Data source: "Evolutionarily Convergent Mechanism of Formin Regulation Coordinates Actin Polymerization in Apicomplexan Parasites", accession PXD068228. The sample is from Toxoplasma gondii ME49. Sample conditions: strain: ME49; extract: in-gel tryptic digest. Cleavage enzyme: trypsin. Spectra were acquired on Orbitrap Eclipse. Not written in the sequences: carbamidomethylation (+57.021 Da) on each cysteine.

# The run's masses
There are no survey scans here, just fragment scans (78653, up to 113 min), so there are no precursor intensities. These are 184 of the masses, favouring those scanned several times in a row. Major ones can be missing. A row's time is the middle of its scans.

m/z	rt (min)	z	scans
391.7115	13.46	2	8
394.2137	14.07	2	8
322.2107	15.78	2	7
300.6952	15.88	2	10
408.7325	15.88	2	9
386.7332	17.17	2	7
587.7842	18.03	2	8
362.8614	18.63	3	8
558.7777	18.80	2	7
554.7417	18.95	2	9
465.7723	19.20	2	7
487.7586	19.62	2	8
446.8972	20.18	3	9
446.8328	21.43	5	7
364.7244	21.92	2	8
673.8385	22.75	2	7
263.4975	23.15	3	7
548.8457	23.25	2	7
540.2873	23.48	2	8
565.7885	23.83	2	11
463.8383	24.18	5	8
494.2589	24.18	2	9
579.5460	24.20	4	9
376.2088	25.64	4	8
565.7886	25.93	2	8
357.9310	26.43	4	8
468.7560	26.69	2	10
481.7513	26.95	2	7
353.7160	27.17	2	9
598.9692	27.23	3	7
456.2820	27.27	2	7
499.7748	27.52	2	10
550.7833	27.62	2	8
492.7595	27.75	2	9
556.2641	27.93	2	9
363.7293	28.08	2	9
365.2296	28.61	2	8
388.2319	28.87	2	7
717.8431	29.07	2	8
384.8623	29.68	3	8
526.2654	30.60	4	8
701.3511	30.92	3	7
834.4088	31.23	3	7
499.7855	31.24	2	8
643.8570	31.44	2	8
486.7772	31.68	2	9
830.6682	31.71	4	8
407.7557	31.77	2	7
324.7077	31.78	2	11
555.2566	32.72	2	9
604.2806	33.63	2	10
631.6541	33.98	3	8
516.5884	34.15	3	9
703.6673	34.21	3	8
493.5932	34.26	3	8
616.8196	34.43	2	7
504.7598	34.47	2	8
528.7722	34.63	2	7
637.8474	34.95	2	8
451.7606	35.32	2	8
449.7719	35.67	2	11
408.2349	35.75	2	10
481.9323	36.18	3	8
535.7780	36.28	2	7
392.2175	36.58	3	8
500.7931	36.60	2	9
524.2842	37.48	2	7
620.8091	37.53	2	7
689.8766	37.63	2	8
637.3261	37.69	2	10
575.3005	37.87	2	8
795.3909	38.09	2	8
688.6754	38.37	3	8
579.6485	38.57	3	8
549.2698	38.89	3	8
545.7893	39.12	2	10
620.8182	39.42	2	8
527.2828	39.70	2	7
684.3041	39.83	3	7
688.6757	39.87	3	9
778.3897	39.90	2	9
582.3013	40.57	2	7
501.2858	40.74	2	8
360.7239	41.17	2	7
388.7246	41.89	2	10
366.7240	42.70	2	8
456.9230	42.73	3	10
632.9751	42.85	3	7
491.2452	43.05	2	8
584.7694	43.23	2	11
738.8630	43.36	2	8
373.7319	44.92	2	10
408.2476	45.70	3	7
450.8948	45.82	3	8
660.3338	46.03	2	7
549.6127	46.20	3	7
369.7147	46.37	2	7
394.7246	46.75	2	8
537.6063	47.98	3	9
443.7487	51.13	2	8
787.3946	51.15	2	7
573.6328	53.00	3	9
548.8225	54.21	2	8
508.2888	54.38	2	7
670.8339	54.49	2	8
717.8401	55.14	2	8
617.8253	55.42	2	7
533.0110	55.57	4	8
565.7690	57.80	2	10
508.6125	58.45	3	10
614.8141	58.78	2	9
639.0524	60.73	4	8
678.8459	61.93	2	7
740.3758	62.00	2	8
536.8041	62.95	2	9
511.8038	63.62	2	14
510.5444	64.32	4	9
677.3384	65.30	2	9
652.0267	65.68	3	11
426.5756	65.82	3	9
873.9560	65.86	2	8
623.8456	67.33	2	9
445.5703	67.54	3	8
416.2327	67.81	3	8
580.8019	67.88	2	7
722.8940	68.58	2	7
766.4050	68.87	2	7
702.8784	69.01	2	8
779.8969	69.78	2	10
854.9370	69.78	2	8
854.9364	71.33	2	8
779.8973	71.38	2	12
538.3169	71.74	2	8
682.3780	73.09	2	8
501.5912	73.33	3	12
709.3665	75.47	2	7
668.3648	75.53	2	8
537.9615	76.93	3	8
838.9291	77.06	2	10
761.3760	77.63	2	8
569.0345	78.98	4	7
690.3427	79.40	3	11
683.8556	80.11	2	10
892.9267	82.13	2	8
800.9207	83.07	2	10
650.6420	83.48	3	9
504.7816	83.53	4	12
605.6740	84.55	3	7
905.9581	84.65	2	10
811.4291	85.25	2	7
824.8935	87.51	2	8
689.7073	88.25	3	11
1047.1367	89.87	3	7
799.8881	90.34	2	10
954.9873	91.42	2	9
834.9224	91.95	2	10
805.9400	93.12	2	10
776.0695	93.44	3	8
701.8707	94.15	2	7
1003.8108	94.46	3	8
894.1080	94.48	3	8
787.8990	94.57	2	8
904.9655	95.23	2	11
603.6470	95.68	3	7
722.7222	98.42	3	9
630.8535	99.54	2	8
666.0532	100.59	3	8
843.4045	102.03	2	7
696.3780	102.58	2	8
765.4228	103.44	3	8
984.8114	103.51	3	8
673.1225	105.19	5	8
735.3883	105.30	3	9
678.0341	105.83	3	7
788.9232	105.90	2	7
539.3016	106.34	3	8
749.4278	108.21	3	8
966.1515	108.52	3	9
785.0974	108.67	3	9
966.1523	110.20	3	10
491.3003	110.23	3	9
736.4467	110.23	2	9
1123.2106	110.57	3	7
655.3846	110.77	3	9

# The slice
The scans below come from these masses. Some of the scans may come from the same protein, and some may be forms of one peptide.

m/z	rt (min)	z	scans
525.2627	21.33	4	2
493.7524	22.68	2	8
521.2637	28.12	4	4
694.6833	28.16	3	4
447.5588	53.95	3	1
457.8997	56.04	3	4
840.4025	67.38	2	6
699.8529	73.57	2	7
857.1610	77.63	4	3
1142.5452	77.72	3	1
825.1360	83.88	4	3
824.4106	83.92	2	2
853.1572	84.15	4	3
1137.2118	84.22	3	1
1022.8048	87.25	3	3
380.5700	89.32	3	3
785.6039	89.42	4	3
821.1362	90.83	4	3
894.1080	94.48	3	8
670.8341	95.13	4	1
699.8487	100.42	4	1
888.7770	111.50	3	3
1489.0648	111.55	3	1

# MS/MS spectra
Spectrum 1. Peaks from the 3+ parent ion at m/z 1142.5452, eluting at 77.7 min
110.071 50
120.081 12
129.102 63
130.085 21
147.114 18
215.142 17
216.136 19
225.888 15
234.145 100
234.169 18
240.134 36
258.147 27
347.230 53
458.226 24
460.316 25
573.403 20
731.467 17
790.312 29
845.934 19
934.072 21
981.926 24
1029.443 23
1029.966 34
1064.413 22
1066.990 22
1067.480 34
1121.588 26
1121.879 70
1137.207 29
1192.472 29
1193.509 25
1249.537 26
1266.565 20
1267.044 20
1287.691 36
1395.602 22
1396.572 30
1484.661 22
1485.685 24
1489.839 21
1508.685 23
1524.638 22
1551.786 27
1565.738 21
Fragment matches: {"147.114": "y1", "234.145": "y2", "347.230": "y3", "460.316": "y4", "573.403": "y5", "731.467": "y7", "258.147": "b2", "458.226": "b4", "790.312": "b7", "129.102": "y1-H2O", "130.085": "y1-NH3", "216.136": "y2-H2O", "1287.691": "y15-CH4SO", "240.134": "b2-H2O", "215.142": "IT internal", "110.071": "imm(H)", "120.081": "imm(F)"}
Proposed sequence: KEAEGCDCLQGFQITHSLGGGTGSGM(+15.99)GTLLISK - 90%

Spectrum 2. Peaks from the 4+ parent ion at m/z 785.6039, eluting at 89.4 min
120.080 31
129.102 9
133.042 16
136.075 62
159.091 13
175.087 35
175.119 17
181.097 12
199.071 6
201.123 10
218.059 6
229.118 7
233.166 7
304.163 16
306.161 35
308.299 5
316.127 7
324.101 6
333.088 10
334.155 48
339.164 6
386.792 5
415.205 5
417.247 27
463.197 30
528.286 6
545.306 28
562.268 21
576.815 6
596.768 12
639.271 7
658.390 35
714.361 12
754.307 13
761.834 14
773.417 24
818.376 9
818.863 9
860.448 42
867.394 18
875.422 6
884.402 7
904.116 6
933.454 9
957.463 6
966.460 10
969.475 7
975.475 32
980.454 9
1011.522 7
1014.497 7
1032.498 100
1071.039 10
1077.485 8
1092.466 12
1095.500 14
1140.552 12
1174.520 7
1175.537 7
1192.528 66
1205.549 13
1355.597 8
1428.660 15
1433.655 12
Fragment matches: {"175.119": "y1", "304.163": "y2", "417.247": "y3", "545.306": "y4", "658.390": "y5", "773.417": "y6", "860.448": "y7", "975.475": "y8", "1032.498": "y9", "1192.528": "y10", "596.768": "y10^2+", "1355.597": "y11", "334.155": "b2", "463.197": "b3", "562.268": "b4", "957.463": "y8-H2O", "1174.520": "y10-H2O", "306.161": "a2", "201.123": "IS internal", "218.059": "CG internal", "229.118": "EV internal", "324.101": "YC internal", "333.088": "CGD internal", "528.286": "WEVI internal", "120.080": "imm(F)", "133.042": "imm(C(cam))", "136.075": "imm(Y)", "159.091": "imm(W)"}
Proposed sequence: FWEVISDEHGIDPTGTYCGDSDLQLER - 99%

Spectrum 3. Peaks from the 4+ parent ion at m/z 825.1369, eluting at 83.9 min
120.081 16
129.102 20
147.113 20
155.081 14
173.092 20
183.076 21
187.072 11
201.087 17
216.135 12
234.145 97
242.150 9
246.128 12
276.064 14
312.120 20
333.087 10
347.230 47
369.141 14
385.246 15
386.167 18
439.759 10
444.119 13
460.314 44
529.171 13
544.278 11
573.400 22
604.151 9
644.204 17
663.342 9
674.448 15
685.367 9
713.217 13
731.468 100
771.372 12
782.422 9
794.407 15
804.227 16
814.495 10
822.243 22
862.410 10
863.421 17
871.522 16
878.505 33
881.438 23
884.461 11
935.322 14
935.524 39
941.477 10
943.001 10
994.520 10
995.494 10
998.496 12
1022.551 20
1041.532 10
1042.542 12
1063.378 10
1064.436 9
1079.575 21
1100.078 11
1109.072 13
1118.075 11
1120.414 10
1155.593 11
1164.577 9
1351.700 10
Against scan 1, the neutral mass is about 128.10 Da lighter. Shared peaks include that scan's y1, y2, y3, y4, y5 and y7.
Fragment matches: {"147.113": "y1", "234.145": "y2", "347.230": "y3", "460.314": "y4", "573.400": "y5", "674.448": "y6", "731.468": "y7", "878.505": "y8", "439.759": "y8^2+", "935.524": "y9", "1022.551": "y10", "1079.575": "y11", "1351.700": "y15", "1118.075": "y23^2+", "201.087": "b2", "822.243": "b7", "935.322": "b8", "1063.378": "b9", "1120.414": "b10", "129.102": "y1-H2O", "216.135": "y2-H2O", "871.522": "y9-CH4SO", "943.001": "y20-H2O^2+", "1109.072": "y23-H2O^2+", "183.076": "b2-H2O", "312.120": "b3-H2O", "369.141": "b4-H2O", "529.171": "b5-H2O", "644.204": "b6-H2O", "804.227": "b7-H2O", "173.092": "a2", "187.072": "EG internal", "242.150": "LQ internal", "276.064": "CD internal", "333.087": "GCD internal", "385.246": "GTLL internal", "120.081": "imm(F)"}
Proposed sequence: EAEGCDCLQGFQITHSLGGGTGSGM(+15.99)GTLLISK - 99%

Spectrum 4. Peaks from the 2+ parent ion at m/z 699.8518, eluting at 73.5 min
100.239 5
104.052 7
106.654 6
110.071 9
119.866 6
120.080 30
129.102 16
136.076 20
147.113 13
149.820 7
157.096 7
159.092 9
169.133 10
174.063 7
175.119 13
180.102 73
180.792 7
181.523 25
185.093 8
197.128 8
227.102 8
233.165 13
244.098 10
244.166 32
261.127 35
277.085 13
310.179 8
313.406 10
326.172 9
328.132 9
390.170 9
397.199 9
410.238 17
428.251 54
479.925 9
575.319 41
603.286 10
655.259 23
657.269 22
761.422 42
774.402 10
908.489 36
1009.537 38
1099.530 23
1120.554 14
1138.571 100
Fragment matches: {"147.113": "y1", "244.166": "y2", "428.251": "y4", "575.319": "y5", "761.422": "y7", "908.489": "y8", "1009.537": "y9", "1138.571": "y10", "261.127": "b2", "390.170": "b3", "129.102": "y1-H2O", "410.238": "y4-H2O", "197.128": "b2-CH4SO", "326.172": "b3-CH4SO", "157.096": "PS-CO internal", "185.093": "PS internal", "277.085": "M(+15.99)E internal", "104.052": "imm(M)", "120.080": "imm(F)"}
Proposed sequence: IM(+15.99)ETFSVFPSPK - 99%

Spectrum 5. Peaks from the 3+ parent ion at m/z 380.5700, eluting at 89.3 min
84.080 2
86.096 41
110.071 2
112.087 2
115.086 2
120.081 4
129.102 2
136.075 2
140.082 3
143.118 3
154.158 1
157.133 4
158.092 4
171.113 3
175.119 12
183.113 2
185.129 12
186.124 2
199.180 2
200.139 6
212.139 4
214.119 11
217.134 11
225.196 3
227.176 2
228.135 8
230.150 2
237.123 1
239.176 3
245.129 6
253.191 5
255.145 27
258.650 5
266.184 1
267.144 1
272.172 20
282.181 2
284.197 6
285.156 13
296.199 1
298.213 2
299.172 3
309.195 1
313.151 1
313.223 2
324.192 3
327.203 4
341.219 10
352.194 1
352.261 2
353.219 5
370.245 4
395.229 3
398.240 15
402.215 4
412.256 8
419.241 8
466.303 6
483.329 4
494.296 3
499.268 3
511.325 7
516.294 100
Fragment matches: {"175.119": "y1", "272.172": "y2", "419.241": "y3", "516.294": "y4", "258.650": "y4^2+", "185.129": "b2", "284.197": "b3", "398.240": "b4", "511.325": "b5", "158.092": "y1-NH3", "255.145": "y2-NH3", "402.215": "y3-NH3", "499.268": "y4-NH3", "266.184": "b3-H2O", "494.296": "b5-NH3", "157.133": "a2", "370.245": "a4", "483.329": "a5", "143.118": "AV-CO internal", "171.113": "AV internal", "186.124": "VN-CO internal", "199.180": "LI-CO internal", "200.139": "NL-CO internal", "214.119": "VN internal", "217.134": "PF-CO internal", "227.176": "LI internal", "228.135": "NL internal", "245.129": "PF internal", "285.156": "AVN internal", "327.203": "VNL internal", "341.219": "NLI internal", "86.096": "imm(L/I)", "112.087": "imm(R-NH3)", "120.081": "imm(F)"}
Proposed sequence: LAVNLIPFPR - 99%

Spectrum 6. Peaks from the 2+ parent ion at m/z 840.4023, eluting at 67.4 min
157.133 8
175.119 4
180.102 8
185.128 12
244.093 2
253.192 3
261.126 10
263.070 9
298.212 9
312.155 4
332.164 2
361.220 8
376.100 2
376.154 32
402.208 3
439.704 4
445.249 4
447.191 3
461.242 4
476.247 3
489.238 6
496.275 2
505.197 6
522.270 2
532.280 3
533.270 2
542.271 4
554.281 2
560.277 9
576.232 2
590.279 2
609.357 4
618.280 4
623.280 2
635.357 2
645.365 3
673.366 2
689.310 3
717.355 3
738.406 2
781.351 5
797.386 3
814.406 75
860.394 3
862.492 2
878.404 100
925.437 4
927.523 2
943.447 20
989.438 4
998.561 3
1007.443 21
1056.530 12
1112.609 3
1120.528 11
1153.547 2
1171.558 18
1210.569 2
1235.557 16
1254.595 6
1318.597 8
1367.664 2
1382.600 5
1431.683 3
Fragment matches: {"175.119": "y1", "361.220": "y3", "476.247": "y4", "623.280": "y5", "781.351": "y7", "878.404": "y8", "439.704": "y8^2+", "1007.443": "y9", "1120.528": "y10", "1235.557": "y11", "618.280": "y11^2+", "1382.600": "y12", "185.128": "b2", "298.212": "b3", "445.249": "b4", "560.277": "b5", "673.366": "b6", "717.355": "y7-CH4SO", "814.406": "y8-CH4SO", "860.394": "y8-H2O", "943.447": "y9-CH4SO", "989.438": "y9-H2O", "1056.530": "y10-CH4SO", "1171.558": "y11-CH4SO", "1318.597": "y12-CH4SO", "1431.683": "y13-CH4SO", "496.275": "b5-CH4SO", "542.271": "b5-H2O", "609.357": "b6-CH4SO", "738.406": "b7-CH4SO", "157.133": "a2", "532.280": "a5", "645.365": "a6", "261.126": "LM(+15.99) internal", "263.070": "M(+15.99)D internal", "376.154": "LM(+15.99)D internal", "489.238": "ILM(+15.99)D internal", "505.197": "M(+15.99)DLE internal"}
Proposed sequence: AILM(+15.99)DLEPGTM(+15.99)DSVR - 99%

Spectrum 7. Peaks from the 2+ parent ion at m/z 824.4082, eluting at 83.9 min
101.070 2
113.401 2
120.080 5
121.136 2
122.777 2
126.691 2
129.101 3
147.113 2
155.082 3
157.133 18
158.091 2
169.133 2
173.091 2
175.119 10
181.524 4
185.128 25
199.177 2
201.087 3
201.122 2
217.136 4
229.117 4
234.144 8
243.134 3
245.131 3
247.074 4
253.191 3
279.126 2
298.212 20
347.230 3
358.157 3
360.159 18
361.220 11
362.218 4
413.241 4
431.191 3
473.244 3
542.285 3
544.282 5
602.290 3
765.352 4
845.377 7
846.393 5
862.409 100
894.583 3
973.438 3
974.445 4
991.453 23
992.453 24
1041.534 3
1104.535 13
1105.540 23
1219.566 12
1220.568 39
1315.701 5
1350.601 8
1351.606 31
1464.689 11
Against scan 6, the neutral mass is about 31.99 Da lighter. Shared peaks include scan 6's b2, b3, y1 and y3. Shifted by that mass: scan 6's y12 to 1350.601.
Fragment matches: {"175.119": "y1", "361.220": "y3", "765.352": "y7", "862.409": "y8", "991.453": "y9", "1104.535": "y10", "1219.566": "y11", "1350.601": "y12", "185.128": "b2", "298.212": "b3", "544.282": "b5", "1041.534": "b10", "158.091": "y1-NH3", "845.377": "y8-NH3", "973.438": "y9-H2O", "157.133": "a2", "155.082": "PG internal", "201.122": "DL-CO internal", "217.136": "LM-CO internal", "229.117": "DL internal", "243.134": "LE internal", "245.131": "LM internal", "247.074": "MD internal", "360.159": "LMD internal", "473.244": "ILMD internal", "992.453": "y9 isotope"}
Proposed sequence: AILMDLEPGTMDSVR - 99%

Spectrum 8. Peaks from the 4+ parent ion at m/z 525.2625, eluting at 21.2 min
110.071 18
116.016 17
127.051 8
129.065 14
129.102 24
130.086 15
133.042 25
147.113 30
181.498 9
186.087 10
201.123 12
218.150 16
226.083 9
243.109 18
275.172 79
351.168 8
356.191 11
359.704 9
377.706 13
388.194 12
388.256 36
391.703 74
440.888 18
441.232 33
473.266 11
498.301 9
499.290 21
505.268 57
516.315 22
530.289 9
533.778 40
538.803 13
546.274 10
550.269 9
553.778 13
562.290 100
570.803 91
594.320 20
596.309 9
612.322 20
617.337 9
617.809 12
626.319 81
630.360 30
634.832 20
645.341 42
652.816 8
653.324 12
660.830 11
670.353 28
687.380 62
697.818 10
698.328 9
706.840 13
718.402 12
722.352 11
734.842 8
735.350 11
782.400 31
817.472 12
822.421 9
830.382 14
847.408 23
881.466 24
Fragment matches: {"147.113": "y1", "218.150": "y2", "275.172": "y3", "388.256": "y4", "516.315": "y5", "630.360": "y6", "687.380": "y7", "847.408": "y8", "546.274": "b4", "645.341": "b5", "782.400": "b6", "391.703": "b6^2+", "881.466": "b7", "505.268": "b8^2+", "533.778": "b9^2+", "356.191": "b9^3+", "562.290": "b10^2+", "626.319": "b11^2+", "734.842": "b13^2+", "129.102": "y1-H2O", "130.086": "y1-NH3", "201.123": "y2-NH3", "499.290": "y5-NH3", "670.353": "y7-NH3", "830.382": "y8-NH3", "718.402": "b6-CH4SO", "817.472": "b7-CH4SO", "553.778": "b10-NH3^2+", "617.809": "b11-NH3^2+", "697.818": "b12-NH3^2+", "129.065": "GA internal", "186.087": "QG internal", "243.109": "NQ internal", "498.301": "REIV internal", "110.071": "imm(H)", "133.042": "imm(C(cam))", "735.350": "b13^2+ isotope"}
Proposed sequence: M(+15.99)REIVHVQGGQCGNQIGAK - 99%

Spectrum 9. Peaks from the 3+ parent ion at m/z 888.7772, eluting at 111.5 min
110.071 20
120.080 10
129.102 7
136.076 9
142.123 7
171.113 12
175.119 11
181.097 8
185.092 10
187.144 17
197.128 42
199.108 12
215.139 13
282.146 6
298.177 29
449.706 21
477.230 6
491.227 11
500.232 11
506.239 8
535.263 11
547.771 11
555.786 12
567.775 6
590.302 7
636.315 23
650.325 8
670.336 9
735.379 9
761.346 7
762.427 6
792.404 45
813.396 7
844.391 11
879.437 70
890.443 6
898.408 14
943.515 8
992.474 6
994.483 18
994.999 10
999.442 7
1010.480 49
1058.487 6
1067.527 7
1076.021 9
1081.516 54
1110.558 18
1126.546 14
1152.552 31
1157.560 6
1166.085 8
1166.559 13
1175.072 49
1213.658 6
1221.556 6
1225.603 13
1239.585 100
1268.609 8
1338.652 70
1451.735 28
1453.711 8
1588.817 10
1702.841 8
Fragment matches: {"175.119": "y1", "535.263": "y4", "636.315": "y5", "735.379": "y6", "792.404": "y7", "879.437": "y8", "1010.480": "y9", "1081.516": "y10", "1152.552": "y11", "1239.585": "y12", "1338.652": "y13", "1451.735": "y14", "1702.841": "y16", "994.483": "y19^2+", "1076.021": "y20^2+", "1126.546": "y21^2+", "1175.072": "y22^2+", "1225.603": "y23^2+", "215.139": "b2", "992.474": "y9-H2O", "567.775": "y11-H2O^2+", "1166.559": "y22-NH3^2+", "197.128": "b2-H2O", "298.177": "b3-H2O", "187.144": "a2", "171.113": "TP-CO internal", "181.097": "TP-H2O internal", "199.108": "TP internal", "110.071": "imm(H)", "136.076": "imm(Y)"}
Proposed sequence: LTTPTYGDLNHLVSAAMSGVTCSLR - 99%

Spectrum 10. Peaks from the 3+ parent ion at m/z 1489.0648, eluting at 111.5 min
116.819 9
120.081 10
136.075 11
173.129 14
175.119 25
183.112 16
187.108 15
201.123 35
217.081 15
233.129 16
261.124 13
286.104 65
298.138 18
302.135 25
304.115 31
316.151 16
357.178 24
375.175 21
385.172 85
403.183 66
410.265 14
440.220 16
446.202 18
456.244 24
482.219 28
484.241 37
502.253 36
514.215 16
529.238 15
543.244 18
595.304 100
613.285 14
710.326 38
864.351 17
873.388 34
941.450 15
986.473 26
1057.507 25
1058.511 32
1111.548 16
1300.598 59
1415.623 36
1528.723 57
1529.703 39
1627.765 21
Fragment matches: {"175.119": "y1", "482.219": "y3", "595.304": "y4", "710.326": "y5", "873.388": "y6", "986.473": "y7", "1057.507": "y8", "1300.598": "y10", "1415.623": "y11", "1528.723": "y12", "1627.765": "y13", "187.108": "b2", "302.135": "b3", "403.183": "b4", "502.253": "b5", "1529.703": "y26-H2O^2+", "385.172": "b4-H2O", "484.241": "b5-H2O", "173.129": "TV-CO internal", "183.112": "TV-H2O internal", "201.123": "TV internal", "217.081": "DT internal", "233.129": "PY-CO internal", "261.124": "PY internal", "286.104": "SDT-H2O internal", "298.138": "DTV-H2O internal", "304.115": "SDT internal", "316.151": "DTV internal", "357.178": "EVQ internal", "446.202": "PYNA internal", "456.244": "LVEN internal", "120.081": "imm(F)", "136.075": "imm(Y)", "1058.511": "y8 isotope"}
Proposed sequence: VSDTVVEPYNATLSVHQLVENADEVQVIDNEALYDICFR - 90%

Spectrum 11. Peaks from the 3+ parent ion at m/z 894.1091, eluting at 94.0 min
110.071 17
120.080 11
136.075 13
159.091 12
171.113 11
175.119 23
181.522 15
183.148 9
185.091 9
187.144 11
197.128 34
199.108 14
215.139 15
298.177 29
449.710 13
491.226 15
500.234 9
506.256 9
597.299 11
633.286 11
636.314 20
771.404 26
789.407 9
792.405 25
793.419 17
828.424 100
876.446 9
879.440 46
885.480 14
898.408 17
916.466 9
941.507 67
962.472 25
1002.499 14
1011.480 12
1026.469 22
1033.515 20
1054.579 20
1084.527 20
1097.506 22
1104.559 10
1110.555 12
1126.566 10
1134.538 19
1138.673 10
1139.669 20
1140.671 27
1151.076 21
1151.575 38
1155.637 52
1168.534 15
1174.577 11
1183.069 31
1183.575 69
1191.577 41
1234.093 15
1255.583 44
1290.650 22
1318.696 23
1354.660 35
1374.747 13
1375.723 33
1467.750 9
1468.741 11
Compared with scan 9, this peptide measures about 16.00 Da heavier. Shared peaks include scan 9's b2, y1, y5, y7 and y8. Shifted by that mass: scan 9's y9 to 1026.469, y10 to 1097.506, y11 to 1168.534, y12 to 1255.583, y13 to 1354.660.
Fragment matches: {"175.119": "y1", "636.314": "y5", "792.405": "y7", "879.440": "y8", "1026.469": "y9", "1097.506": "y10", "1168.534": "y11", "1255.583": "y12", "1354.660": "y13", "1467.750": "y14", "916.466": "y17^2+", "1002.499": "y19^2+", "1134.538": "y21^2+", "1183.069": "y22^2+", "215.139": "b2", "962.472": "b9", "1033.515": "y10-CH4SO", "1191.577": "y12-CH4SO", "1290.650": "y13-CH4SO", "1151.076": "y22-CH4SO^2+", "1174.577": "y22-NH3^2+", "197.128": "b2-H2O", "298.177": "b3-H2O", "187.144": "a2", "110.071": "imm(H)", "136.075": "imm(Y)", "1151.575": "y22-CH4SO^2+ isotope", "1183.575": "y22^2+ isotope", "1468.741": "y14 isotope"}
Proposed sequence: LTTPTYGDLNHLVSAAM(+15.99)SGVTCSLR - 99%

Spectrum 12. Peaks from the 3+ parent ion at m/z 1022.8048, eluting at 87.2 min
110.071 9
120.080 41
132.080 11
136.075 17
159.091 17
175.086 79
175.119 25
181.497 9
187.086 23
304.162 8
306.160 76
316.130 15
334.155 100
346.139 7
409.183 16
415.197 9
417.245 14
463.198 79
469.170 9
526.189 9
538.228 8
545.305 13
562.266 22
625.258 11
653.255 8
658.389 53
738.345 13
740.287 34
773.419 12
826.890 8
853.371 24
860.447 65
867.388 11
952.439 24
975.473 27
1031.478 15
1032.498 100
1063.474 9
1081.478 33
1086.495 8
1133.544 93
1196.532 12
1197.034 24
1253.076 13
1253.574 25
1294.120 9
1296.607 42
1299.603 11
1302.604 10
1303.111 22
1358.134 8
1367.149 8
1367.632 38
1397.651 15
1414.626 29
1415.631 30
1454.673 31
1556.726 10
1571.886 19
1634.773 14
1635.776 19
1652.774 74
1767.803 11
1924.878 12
Fragment matches: {"175.119": "y1", "304.162": "y2", "417.245": "y3", "545.305": "y4", "658.389": "y5", "773.419": "y6", "860.447": "y7", "975.473": "y8", "1032.498": "y9", "1133.544": "y10", "1296.607": "y11", "1397.651": "y12", "1454.673": "y13", "1652.774": "y15", "826.890": "y15^2+", "1767.803": "y16", "1196.532": "y22^2+", "1253.076": "y23^2+", "1302.604": "y24^2+", "334.155": "b2", "463.198": "b3", "562.266": "b4", "1299.603": "b11", "1414.626": "b12", "1634.773": "y15-H2O", "1086.495": "y20-H2O^2+", "1358.134": "y25-H2O^2+", "306.160": "a2", "316.130": "WE internal", "409.183": "HGVD internal", "415.197": "WEV internal", "469.170": "SDEH internal", "110.071": "imm(H)", "120.080": "imm(F)", "136.075": "imm(Y)", "159.091": "imm(W)", "1197.034": "y22^2+ isotope", "1253.574": "y23^2+ isotope", "1303.111": "y24^2+ isotope", "1415.631": "b12 isotope", "1635.776": "y15-H2O isotope"}
Proposed sequence: FWEVISDEHGVDPTGTYTGDSDLQLER - 99%

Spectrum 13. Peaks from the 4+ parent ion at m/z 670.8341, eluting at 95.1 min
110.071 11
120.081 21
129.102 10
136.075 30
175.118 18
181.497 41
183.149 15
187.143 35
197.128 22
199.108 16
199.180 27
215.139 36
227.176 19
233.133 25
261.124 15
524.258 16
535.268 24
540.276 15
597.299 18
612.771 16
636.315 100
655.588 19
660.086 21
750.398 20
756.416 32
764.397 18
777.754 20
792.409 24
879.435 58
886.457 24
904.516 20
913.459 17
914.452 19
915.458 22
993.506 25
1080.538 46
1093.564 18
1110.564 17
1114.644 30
Same neutral mass as scan 11, in a different charge state. Shared peaks include that scan's b2, y1, y5, y7 and y8.
Fragment matches: {"175.118": "y1", "535.268": "y4", "636.315": "y5", "792.409": "y7", "879.435": "y8", "215.139": "b2", "197.128": "b2-H2O", "187.143": "a2", "110.071": "imm(H)", "136.075": "imm(Y)"}
Proposed sequence: LTTPTYGDLNHLVSAAM(+15.99)SGVTCSLR - 90%

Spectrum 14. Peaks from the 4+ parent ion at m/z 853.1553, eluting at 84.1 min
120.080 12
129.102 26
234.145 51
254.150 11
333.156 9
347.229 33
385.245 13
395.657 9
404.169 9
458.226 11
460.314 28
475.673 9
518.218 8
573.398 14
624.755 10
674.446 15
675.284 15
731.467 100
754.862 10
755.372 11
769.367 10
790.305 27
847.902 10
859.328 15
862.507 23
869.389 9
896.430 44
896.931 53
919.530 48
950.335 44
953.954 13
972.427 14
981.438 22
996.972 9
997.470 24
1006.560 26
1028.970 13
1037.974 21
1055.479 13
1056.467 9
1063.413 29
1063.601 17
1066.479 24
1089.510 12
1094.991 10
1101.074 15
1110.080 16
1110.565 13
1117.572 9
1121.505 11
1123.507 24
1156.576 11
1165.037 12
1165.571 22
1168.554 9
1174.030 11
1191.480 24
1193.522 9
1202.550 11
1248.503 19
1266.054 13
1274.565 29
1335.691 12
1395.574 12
Relative to scan 1, this peptide measures about 16.02 Da lighter. Recurring here: that scan's b4, b7, y2, y3, y4, y5 and y7.
Fragment matches: {"234.145": "y2", "347.229": "y3", "460.314": "y4", "573.398": "y5", "674.446": "y6", "731.467": "y7", "862.507": "y8", "919.530": "y9", "1006.560": "y10", "1335.691": "y15", "1110.080": "y23^2+", "458.226": "b4", "675.284": "b6", "790.305": "b7", "395.657": "b7^2+", "950.335": "b8", "475.673": "b8^2+", "1063.413": "b9", "1191.480": "b10", "1248.503": "b11", "624.755": "b11^2+", "1395.574": "b12", "869.389": "b15^2+", "981.438": "b17^2+", "1037.974": "b18^2+", "1066.479": "b19^2+", "1094.991": "b20^2+", "1123.507": "b21^2+", "1174.030": "b22^2+", "1202.550": "b23^2+", "1274.565": "b25^2+", "129.102": "y1-H2O", "1101.074": "y23-H2O^2+", "972.427": "b17-H2O^2+", "1028.970": "b18-H2O^2+", "1193.522": "b23-H2O^2+", "1266.054": "b25-NH3^2+", "333.156": "QGF internal", "385.245": "GTLL internal", "120.080": "imm(F)"}
Proposed sequence: KEAEGCDCLQGFQITHSLGGGTGSGMGTLLISK - 90%

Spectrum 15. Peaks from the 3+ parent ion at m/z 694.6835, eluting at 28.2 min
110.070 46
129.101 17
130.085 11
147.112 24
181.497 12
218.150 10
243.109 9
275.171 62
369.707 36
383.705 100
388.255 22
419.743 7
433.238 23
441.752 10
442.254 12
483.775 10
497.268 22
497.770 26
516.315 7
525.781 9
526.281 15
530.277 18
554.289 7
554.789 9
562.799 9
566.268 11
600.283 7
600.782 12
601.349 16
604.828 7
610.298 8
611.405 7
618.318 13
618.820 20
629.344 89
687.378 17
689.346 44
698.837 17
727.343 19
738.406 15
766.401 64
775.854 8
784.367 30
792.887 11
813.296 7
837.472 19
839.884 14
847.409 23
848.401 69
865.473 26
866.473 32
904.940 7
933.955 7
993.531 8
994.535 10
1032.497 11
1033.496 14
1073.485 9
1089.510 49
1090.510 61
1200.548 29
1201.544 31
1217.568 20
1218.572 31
Against scan 8, this peptide measures about 15.99 Da lighter. The peaks in common include scan 8's y1, y2, y3, y4, y5, y7 and y8. Moved by the same mass, divided by the ion's charge: that scan's b4 to 530.277, b5 to 629.344, b6 to 766.401, b6^2+ to 383.705, b7 to 865.473.
Fragment matches: {"147.112": "y1", "218.150": "y2", "275.171": "y3", "388.255": "y4", "516.315": "y5", "687.378": "y7", "847.409": "y8", "1032.497": "y10", "1089.510": "y11", "1217.568": "y12", "727.343": "y14^2+", "530.277": "b4", "629.344": "b5", "766.401": "b6", "383.705": "b6^2+", "865.473": "b7", "433.238": "b7^2+", "993.531": "b8", "497.268": "b8^2+", "525.781": "b9^2+", "554.289": "b10^2+", "618.318": "b11^2+", "129.101": "y1-H2O", "130.085": "y1-NH3", "1200.548": "y12-NH3", "601.349": "a5", "738.406": "a6", "837.472": "a7", "243.109": "NQ internal", "110.070": "imm(H)", "497.770": "b8^2+ isotope", "554.789": "b10^2+ isotope", "1090.510": "y11 isotope", "1201.544": "y12-NH3 isotope"}
Proposed sequence: MREIVHVQGGQCGNQIGAK - 99%

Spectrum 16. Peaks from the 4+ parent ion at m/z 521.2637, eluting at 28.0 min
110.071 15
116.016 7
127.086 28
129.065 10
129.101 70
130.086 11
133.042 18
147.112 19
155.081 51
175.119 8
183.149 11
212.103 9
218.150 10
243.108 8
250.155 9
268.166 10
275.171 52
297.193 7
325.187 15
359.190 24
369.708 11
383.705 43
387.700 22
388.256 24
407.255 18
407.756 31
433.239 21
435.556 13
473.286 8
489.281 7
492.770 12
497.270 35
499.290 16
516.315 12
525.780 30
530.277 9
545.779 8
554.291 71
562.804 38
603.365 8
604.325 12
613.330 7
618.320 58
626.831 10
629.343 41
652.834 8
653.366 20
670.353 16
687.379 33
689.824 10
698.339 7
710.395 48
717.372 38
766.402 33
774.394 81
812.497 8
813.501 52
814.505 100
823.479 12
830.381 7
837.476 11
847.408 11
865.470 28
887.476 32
Same neutral mass as scan 15, at another charge and at about the same time. Shared peaks include scan 15's b11^2+, y1, y2, y3, y4, y5, y7 and y8.
Fragment matches: {"147.112": "y1", "218.150": "y2", "275.171": "y3", "388.256": "y4", "516.315": "y5", "687.379": "y7", "847.408": "y8", "530.277": "b4", "629.343": "b5", "766.402": "b6", "383.705": "b6^2+", "865.470": "b7", "433.239": "b7^2+", "497.270": "b8^2+", "525.780": "b9^2+", "554.291": "b10^2+", "618.320": "b11^2+", "698.339": "b12^2+", "129.101": "y1-H2O", "130.086": "y1-NH3", "499.290": "y5-NH3", "613.330": "y6-NH3", "670.353": "y7-NH3", "830.381": "y8-NH3", "545.779": "b10-NH3^2+", "689.824": "b12-NH3^2+", "837.476": "a7", "129.065": "GA internal", "243.108": "NQ internal", "110.071": "imm(H)", "133.042": "imm(C(cam))"}
Proposed sequence: MREIVHVQGGQCGNQIGAK - 99%
Likely also present: GPLGPM(+15.99)GQIR (2+, m/z 521.28): b2 155.081, y1 175.119, b3 268.166, b4 325.187, y4 473.286, y6 717.372, y7 774.394, y8 887.476

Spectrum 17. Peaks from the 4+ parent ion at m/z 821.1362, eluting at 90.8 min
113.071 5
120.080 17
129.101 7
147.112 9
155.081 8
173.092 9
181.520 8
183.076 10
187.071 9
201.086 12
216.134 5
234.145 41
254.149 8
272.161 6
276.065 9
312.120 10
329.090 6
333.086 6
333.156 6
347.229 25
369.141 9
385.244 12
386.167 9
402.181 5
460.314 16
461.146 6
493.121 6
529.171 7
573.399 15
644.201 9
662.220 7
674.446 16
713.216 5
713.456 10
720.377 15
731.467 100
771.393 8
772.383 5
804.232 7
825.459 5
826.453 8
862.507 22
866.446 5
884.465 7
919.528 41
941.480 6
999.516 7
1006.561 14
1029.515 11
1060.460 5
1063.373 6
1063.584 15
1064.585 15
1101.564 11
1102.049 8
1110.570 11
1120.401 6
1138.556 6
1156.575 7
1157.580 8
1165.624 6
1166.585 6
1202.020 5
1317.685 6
Relative to scan 3, the neutral mass is about 16.00 Da lighter. Shared peaks include scan 3's b10, y1, y2, y3, y4, y5, y6 and y7. Shifted by that mass: that scan's y8 to 862.507, y9 to 919.528, y10 to 1006.561, y11 to 1063.584.
Fragment matches: {"147.112": "y1", "234.145": "y2", "347.229": "y3", "460.314": "y4", "573.399": "y5", "674.446": "y6", "731.467": "y7", "862.507": "y8", "919.528": "y9", "1006.561": "y10", "1063.584": "y11", "201.086": "b2", "1063.373": "b9", "1120.401": "b10", "129.101": "y1-H2O", "216.134": "y2-H2O", "713.456": "y7-H2O", "1317.685": "y15-H2O", "999.516": "y21-NH3^2+", "1101.564": "y23-NH3^2+", "183.076": "b2-H2O", "312.120": "b3-H2O", "369.141": "b4-H2O", "529.171": "b5-H2O", "644.201": "b6-H2O", "804.232": "b7-H2O", "173.092": "a2", "187.071": "EG internal", "254.149": "GTL-H2O internal", "272.161": "GTL internal", "276.065": "CD internal", "333.086": "GCD internal", "333.156": "QGF internal", "385.244": "GTLL internal", "402.181": "CLQ internal", "493.121": "GCDC internal", "120.080": "imm(F)", "1064.585": "y11 isotope"}
Proposed sequence: EAEGCDCLQGFQITHSLGGGTGSGMGTLLISK - 90%

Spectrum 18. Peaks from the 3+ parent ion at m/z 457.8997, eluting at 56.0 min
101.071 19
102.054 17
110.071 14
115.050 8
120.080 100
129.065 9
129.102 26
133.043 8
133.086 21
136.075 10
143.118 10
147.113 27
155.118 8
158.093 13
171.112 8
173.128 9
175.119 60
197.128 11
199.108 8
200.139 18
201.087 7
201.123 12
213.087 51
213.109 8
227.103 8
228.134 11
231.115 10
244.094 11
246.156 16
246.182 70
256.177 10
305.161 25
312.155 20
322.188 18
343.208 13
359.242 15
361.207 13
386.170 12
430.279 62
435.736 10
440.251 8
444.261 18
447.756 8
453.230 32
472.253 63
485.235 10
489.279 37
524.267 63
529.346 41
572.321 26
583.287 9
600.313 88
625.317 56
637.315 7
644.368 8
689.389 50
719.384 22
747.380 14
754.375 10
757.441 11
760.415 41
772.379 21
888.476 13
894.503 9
Fragment matches: {"175.119": "y1", "322.188": "y2", "453.230": "y3", "524.267": "y4", "625.317": "y5", "772.379": "y6", "256.177": "b2", "343.208": "b3", "472.253": "b4", "600.313": "b5", "747.380": "b6", "158.093": "y1-NH3", "305.161": "y2-NH3", "754.375": "y6-H2O", "120.080": "b2-NH3^2+", "583.287": "b5-NH3", "444.261": "a4", "719.384": "a6", "101.071": "imm(Q)", "102.054": "imm(E)"}
Proposed sequence: RVSEQFTAMFR - 99%
Likely also present: GGEAAVQACVAALR (3+, m/z 458.24): b2 115.050, b3 244.094, y3 359.242, b5 386.170, y4 430.279, b6 485.235, y5 529.346, y7 760.415, y8 888.476

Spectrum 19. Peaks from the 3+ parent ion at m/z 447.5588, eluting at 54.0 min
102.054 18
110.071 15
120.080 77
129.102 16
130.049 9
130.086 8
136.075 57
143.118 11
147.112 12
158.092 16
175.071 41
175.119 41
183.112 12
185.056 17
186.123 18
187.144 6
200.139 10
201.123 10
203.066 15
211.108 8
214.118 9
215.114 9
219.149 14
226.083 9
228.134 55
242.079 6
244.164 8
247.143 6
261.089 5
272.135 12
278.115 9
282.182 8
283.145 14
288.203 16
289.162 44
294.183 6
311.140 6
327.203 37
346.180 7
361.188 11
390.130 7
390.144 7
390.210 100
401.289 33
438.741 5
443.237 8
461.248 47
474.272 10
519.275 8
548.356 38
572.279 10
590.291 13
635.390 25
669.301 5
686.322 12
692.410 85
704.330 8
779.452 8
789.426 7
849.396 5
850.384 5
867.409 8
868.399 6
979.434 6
Fragment matches: {"175.119": "y1", "289.162": "y3", "390.210": "y4", "461.248": "y5", "590.291": "y6", "704.330": "y7", "228.134": "b2", "327.203": "b3", "474.272": "b4", "158.092": "y1-NH3", "215.114": "y2-NH3", "272.135": "y3-NH3", "443.237": "y5-H2O", "572.279": "y6-H2O", "686.322": "y7-H2O", "211.108": "b2-NH3", "200.139": "a2", "186.123": "NV-CO internal", "214.118": "NV internal", "219.149": "VF-CO internal", "247.143": "VF internal", "278.115": "YN internal", "283.145": "FY-CO internal", "311.140": "FY internal", "361.188": "NVF internal", "102.054": "imm(E)", "120.080": "imm(F)", "136.075": "imm(Y)"}
Proposed sequence: INVFYNEATGGR - 99%

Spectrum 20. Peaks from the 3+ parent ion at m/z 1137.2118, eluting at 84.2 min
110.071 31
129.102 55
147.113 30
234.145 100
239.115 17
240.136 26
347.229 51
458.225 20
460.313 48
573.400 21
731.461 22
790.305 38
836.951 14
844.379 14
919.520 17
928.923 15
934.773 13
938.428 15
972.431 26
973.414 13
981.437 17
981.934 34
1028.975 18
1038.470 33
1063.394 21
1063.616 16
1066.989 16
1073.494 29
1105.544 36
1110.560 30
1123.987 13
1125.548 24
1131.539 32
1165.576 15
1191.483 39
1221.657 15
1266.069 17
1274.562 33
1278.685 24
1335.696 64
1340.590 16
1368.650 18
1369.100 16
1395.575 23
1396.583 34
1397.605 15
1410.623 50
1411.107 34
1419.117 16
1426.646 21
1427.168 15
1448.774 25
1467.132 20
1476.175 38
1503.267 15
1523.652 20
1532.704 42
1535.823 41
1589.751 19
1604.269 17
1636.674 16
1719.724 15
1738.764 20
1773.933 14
Same neutral mass as scan 14, in a different charge state and at about the same time. Recurring here: that scan's b25^2+, y2, y3, y4, y5, y7, y9 and y15.
Fragment matches: {"147.113": "y1", "234.145": "y2", "347.229": "y3", "460.313": "y4", "573.400": "y5", "731.461": "y7", "919.520": "y9", "1221.657": "y13", "1278.685": "y14", "1335.696": "y15", "1448.774": "y16", "1535.823": "y17", "836.951": "y18^2+", "1773.933": "y19", "458.225": "b4", "790.305": "b7", "1191.483": "b10", "1395.575": "b12", "1523.652": "b13", "981.437": "b17^2+", "1274.562": "b25^2+", "1419.117": "b28^2+", "129.102": "y1-H2O", "1165.576": "y24-NH3^2+", "1532.704": "y30-NH3^2+", "240.136": "b2-H2O", "1719.724": "b15-H2O", "928.923": "b16-H2O^2+", "972.431": "b17-H2O^2+", "1028.975": "b18-H2O^2+", "1266.069": "b25-NH3^2+", "1410.623": "b28-NH3^2+", "1467.132": "b29-NH3^2+", "1131.539": "precursor-NH3^3+", "239.115": "TH internal", "110.071": "imm(H)", "981.934": "b17^2+ isotope", "1396.583": "b12 isotope"}
Proposed sequence: KEAEGCDCLQGFQITHSLGGGTGSGMGTLLISK - 99%

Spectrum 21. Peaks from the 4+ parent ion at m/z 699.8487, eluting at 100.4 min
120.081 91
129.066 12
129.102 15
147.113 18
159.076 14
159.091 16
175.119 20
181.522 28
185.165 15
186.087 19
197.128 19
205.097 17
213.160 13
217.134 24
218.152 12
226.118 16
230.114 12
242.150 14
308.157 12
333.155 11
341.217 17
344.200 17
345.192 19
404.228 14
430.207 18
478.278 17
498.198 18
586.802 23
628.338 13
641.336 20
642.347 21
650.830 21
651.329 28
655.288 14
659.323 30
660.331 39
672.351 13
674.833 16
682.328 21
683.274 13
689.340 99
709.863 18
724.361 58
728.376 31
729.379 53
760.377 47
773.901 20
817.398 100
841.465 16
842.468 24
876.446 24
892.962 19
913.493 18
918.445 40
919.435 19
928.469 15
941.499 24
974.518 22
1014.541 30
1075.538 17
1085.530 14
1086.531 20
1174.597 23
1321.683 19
Fragment matches: {"147.113": "y1", "218.152": "y2", "404.228": "y3", "689.340": "y6", "760.377": "y7", "817.398": "y8", "918.445": "y9", "660.331": "y18^3+", "129.066": "b2", "226.118": "b3", "430.207": "b5", "974.518": "b9", "650.830": "b12^2+", "724.361": "b13^2+", "773.901": "b14^2+", "129.102": "y1-H2O", "1085.530": "y11-H2O", "159.076": "TG internal", "186.087": "GQ internal", "205.097": "FG internal", "230.114": "QT internal", "242.150": "QL internal", "333.155": "FGQ internal", "120.081": "imm(F)", "159.091": "imm(W)", "651.329": "b12^2+ isotope"}
Proposed sequence: AGPFGQLFRPDNFVFGQTGAGNNWAK - 99%

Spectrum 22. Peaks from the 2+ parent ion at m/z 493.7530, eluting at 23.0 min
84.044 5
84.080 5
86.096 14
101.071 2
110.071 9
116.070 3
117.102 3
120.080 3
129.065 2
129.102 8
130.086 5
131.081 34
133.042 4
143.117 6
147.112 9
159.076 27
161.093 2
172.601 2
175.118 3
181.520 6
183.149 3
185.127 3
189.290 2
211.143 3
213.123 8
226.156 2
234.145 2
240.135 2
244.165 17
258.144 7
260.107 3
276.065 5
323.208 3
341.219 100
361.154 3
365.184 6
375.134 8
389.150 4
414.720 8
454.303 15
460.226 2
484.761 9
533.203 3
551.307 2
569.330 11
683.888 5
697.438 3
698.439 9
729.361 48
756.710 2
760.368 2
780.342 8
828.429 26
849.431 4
Fragment matches: {"147.112": "y1", "244.165": "y2", "341.219": "y3", "454.303": "y4", "569.330": "y5", "729.361": "y6", "365.184": "y6^2+", "828.429": "y7", "414.720": "y7^2+", "159.076": "b2", "258.144": "b3", "533.203": "b5", "129.102": "y1-H2O", "130.086": "y1-NH3", "226.156": "y2-H2O", "323.208": "y3-H2O", "240.135": "b3-H2O", "131.081": "a2", "183.149": "IP-CO internal", "211.143": "IP internal", "260.107": "VC internal", "276.065": "CD internal", "375.134": "VCD internal", "389.150": "CDI internal", "84.080": "imm(K-NH3)", "86.096": "imm(L/I)", "133.042": "imm(C(cam))"}
Proposed sequence: SAVCDIPPK - 99%

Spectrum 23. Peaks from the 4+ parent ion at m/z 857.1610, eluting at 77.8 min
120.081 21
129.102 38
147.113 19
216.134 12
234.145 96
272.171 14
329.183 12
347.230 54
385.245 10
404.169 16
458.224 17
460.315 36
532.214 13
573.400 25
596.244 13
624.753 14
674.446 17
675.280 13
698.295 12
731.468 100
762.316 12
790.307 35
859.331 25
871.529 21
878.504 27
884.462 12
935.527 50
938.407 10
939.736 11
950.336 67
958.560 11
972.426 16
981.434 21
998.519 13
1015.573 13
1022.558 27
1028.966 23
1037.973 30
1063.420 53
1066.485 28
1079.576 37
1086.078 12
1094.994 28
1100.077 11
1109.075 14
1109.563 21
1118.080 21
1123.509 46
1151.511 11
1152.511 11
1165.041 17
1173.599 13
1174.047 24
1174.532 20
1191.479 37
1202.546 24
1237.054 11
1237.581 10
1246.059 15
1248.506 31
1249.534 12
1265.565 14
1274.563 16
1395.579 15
Same neutral mass as scan 1, in a different charge state and at about the same time. Recurring here: that scan's b4, b7, y1, y2, y3, y4, y5 and y7.
Fragment matches: {"147.113": "y1", "234.145": "y2", "347.230": "y3", "460.315": "y4", "573.400": "y5", "674.446": "y6", "731.468": "y7", "878.504": "y8", "935.527": "y9", "1022.558": "y10", "1079.576": "y11", "1118.080": "y23^2+", "329.183": "b3", "458.224": "b4", "675.280": "b6", "790.307": "b7", "950.336": "b8", "1063.420": "b9", "532.214": "b9^2+", "1191.479": "b10", "596.244": "b10^2+", "1248.506": "b11", "624.753": "b11^2+", "1395.579": "b12", "698.295": "b12^2+", "762.316": "b13^2+", "981.434": "b17^2+", "1037.973": "b18^2+", "1066.485": "b19^2+", "1094.994": "b20^2+", "1123.509": "b21^2+", "1202.546": "b23^2+", "1246.059": "b24^2+", "1274.563": "b25^2+", "129.102": "y1-H2O", "216.134": "y2-H2O", "871.529": "y9-CH4SO", "958.560": "y10-CH4SO", "1086.078": "y23-CH4SO^2+", "1109.075": "y23-H2O^2+", "1109.563": "y23-NH3^2+", "1173.599": "y24-NH3^2+", "972.426": "b17-H2O^2+", "1028.966": "b18-H2O^2+", "1237.054": "b24-H2O^2+", "1265.565": "b25-H2O^2+", "385.245": "GTLL internal", "120.081": "imm(F)"}
Proposed sequence: KEAEGCDCLQGFQITHSLGGGTGSGM(+15.99)GTLLISK - 99%

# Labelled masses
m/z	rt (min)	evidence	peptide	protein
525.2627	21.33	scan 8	M(+15.99)REIVHVQGGQCGNQIGAK	Tubulin beta chain (P10878)
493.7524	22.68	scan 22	SAVCDIPPK	a variant or close relative of Tubulin beta chain (P10878)
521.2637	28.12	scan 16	MREIVHVQGGQCGNQIGAK	Tubulin beta chain (P10878)
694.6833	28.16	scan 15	MREIVHVQGGQCGNQIGAK	Tubulin beta chain (P10878)
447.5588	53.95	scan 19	INVFYNEATGGR	Tubulin beta chain (P10878)
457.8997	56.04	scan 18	RVSEQFTAMFR	a variant or close relative of Tubulin beta chain (P10878)
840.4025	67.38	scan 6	AILM(+15.99)DLEPGTM(+15.99)DSVR	Tubulin beta chain (P10878)
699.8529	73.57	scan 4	IM(+15.99)ETFSVFPSPK	Tubulin beta chain (P10878)
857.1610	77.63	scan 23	KEAEGCDCLQGFQITHSLGGGTGSGM(+15.99)GTLLISK	Tubulin beta chain (P10878)
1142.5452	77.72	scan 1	KEAEGCDCLQGFQITHSLGGGTGSGM(+15.99)GTLLISK	Tubulin beta chain (P10878)
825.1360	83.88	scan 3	EAEGCDCLQGFQITHSLGGGTGSGM(+15.99)GTLLISK	Tubulin beta chain (P10878)
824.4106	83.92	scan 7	AILMDLEPGTMDSVR	Tubulin beta chain (P10878)
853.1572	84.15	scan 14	KEAEGCDCLQGFQITHSLGGGTGSGMGTLLISK	Tubulin beta chain (P10878)
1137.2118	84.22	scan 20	KEAEGCDCLQGFQITHSLGGGTGSGMGTLLISK	Tubulin beta chain (P10878)
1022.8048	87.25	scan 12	FWEVISDEHGVDPTGTYTGDSDLQLER	a variant or close relative of Tubulin beta chain (P10878)
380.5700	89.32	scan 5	LAVNLIPFPR	a variant or close relative of Tubulin beta chain (P10878)
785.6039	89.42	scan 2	FWEVISDEHGIDPTGTYCGDSDLQLER	Tubulin beta chain (P10878)
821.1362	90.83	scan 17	EAEGCDCLQGFQITHSLGGGTGSGMGTLLISK	Tubulin beta chain (P10878)
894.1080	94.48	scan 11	LTTPTYGDLNHLVSAAM(+15.99)SGVTCSLR	a variant or close relative of Tubulin beta chain (P10878)
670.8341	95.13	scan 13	LTTPTYGDLNHLVSAAM(+15.99)SGVTCSLR	a variant or close relative of Tubulin beta chain (P10878)
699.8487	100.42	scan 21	AGPFGQLFRPDNFVFGQTGAGNNWAK	Tubulin beta chain (P10878)
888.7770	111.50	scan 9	LTTPTYGDLNHLVSAAMSGVTCSLR	a variant or close relative of Tubulin beta chain (P10878)
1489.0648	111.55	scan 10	VSDTVVEPYNATLSVHQLVENADEVQVIDNEALYDICFR	Tubulin beta chain (P10878)

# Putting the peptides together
- Scans 1, 2, 3, 4, 5, 6, 7, 8, 9, 10, 11, 12, 13, 14, 15, 16, 17, 18, 19, 20, 21, 22 and 23: 14 peptides of Tubulin beta chain (P10878) or of its close relatives.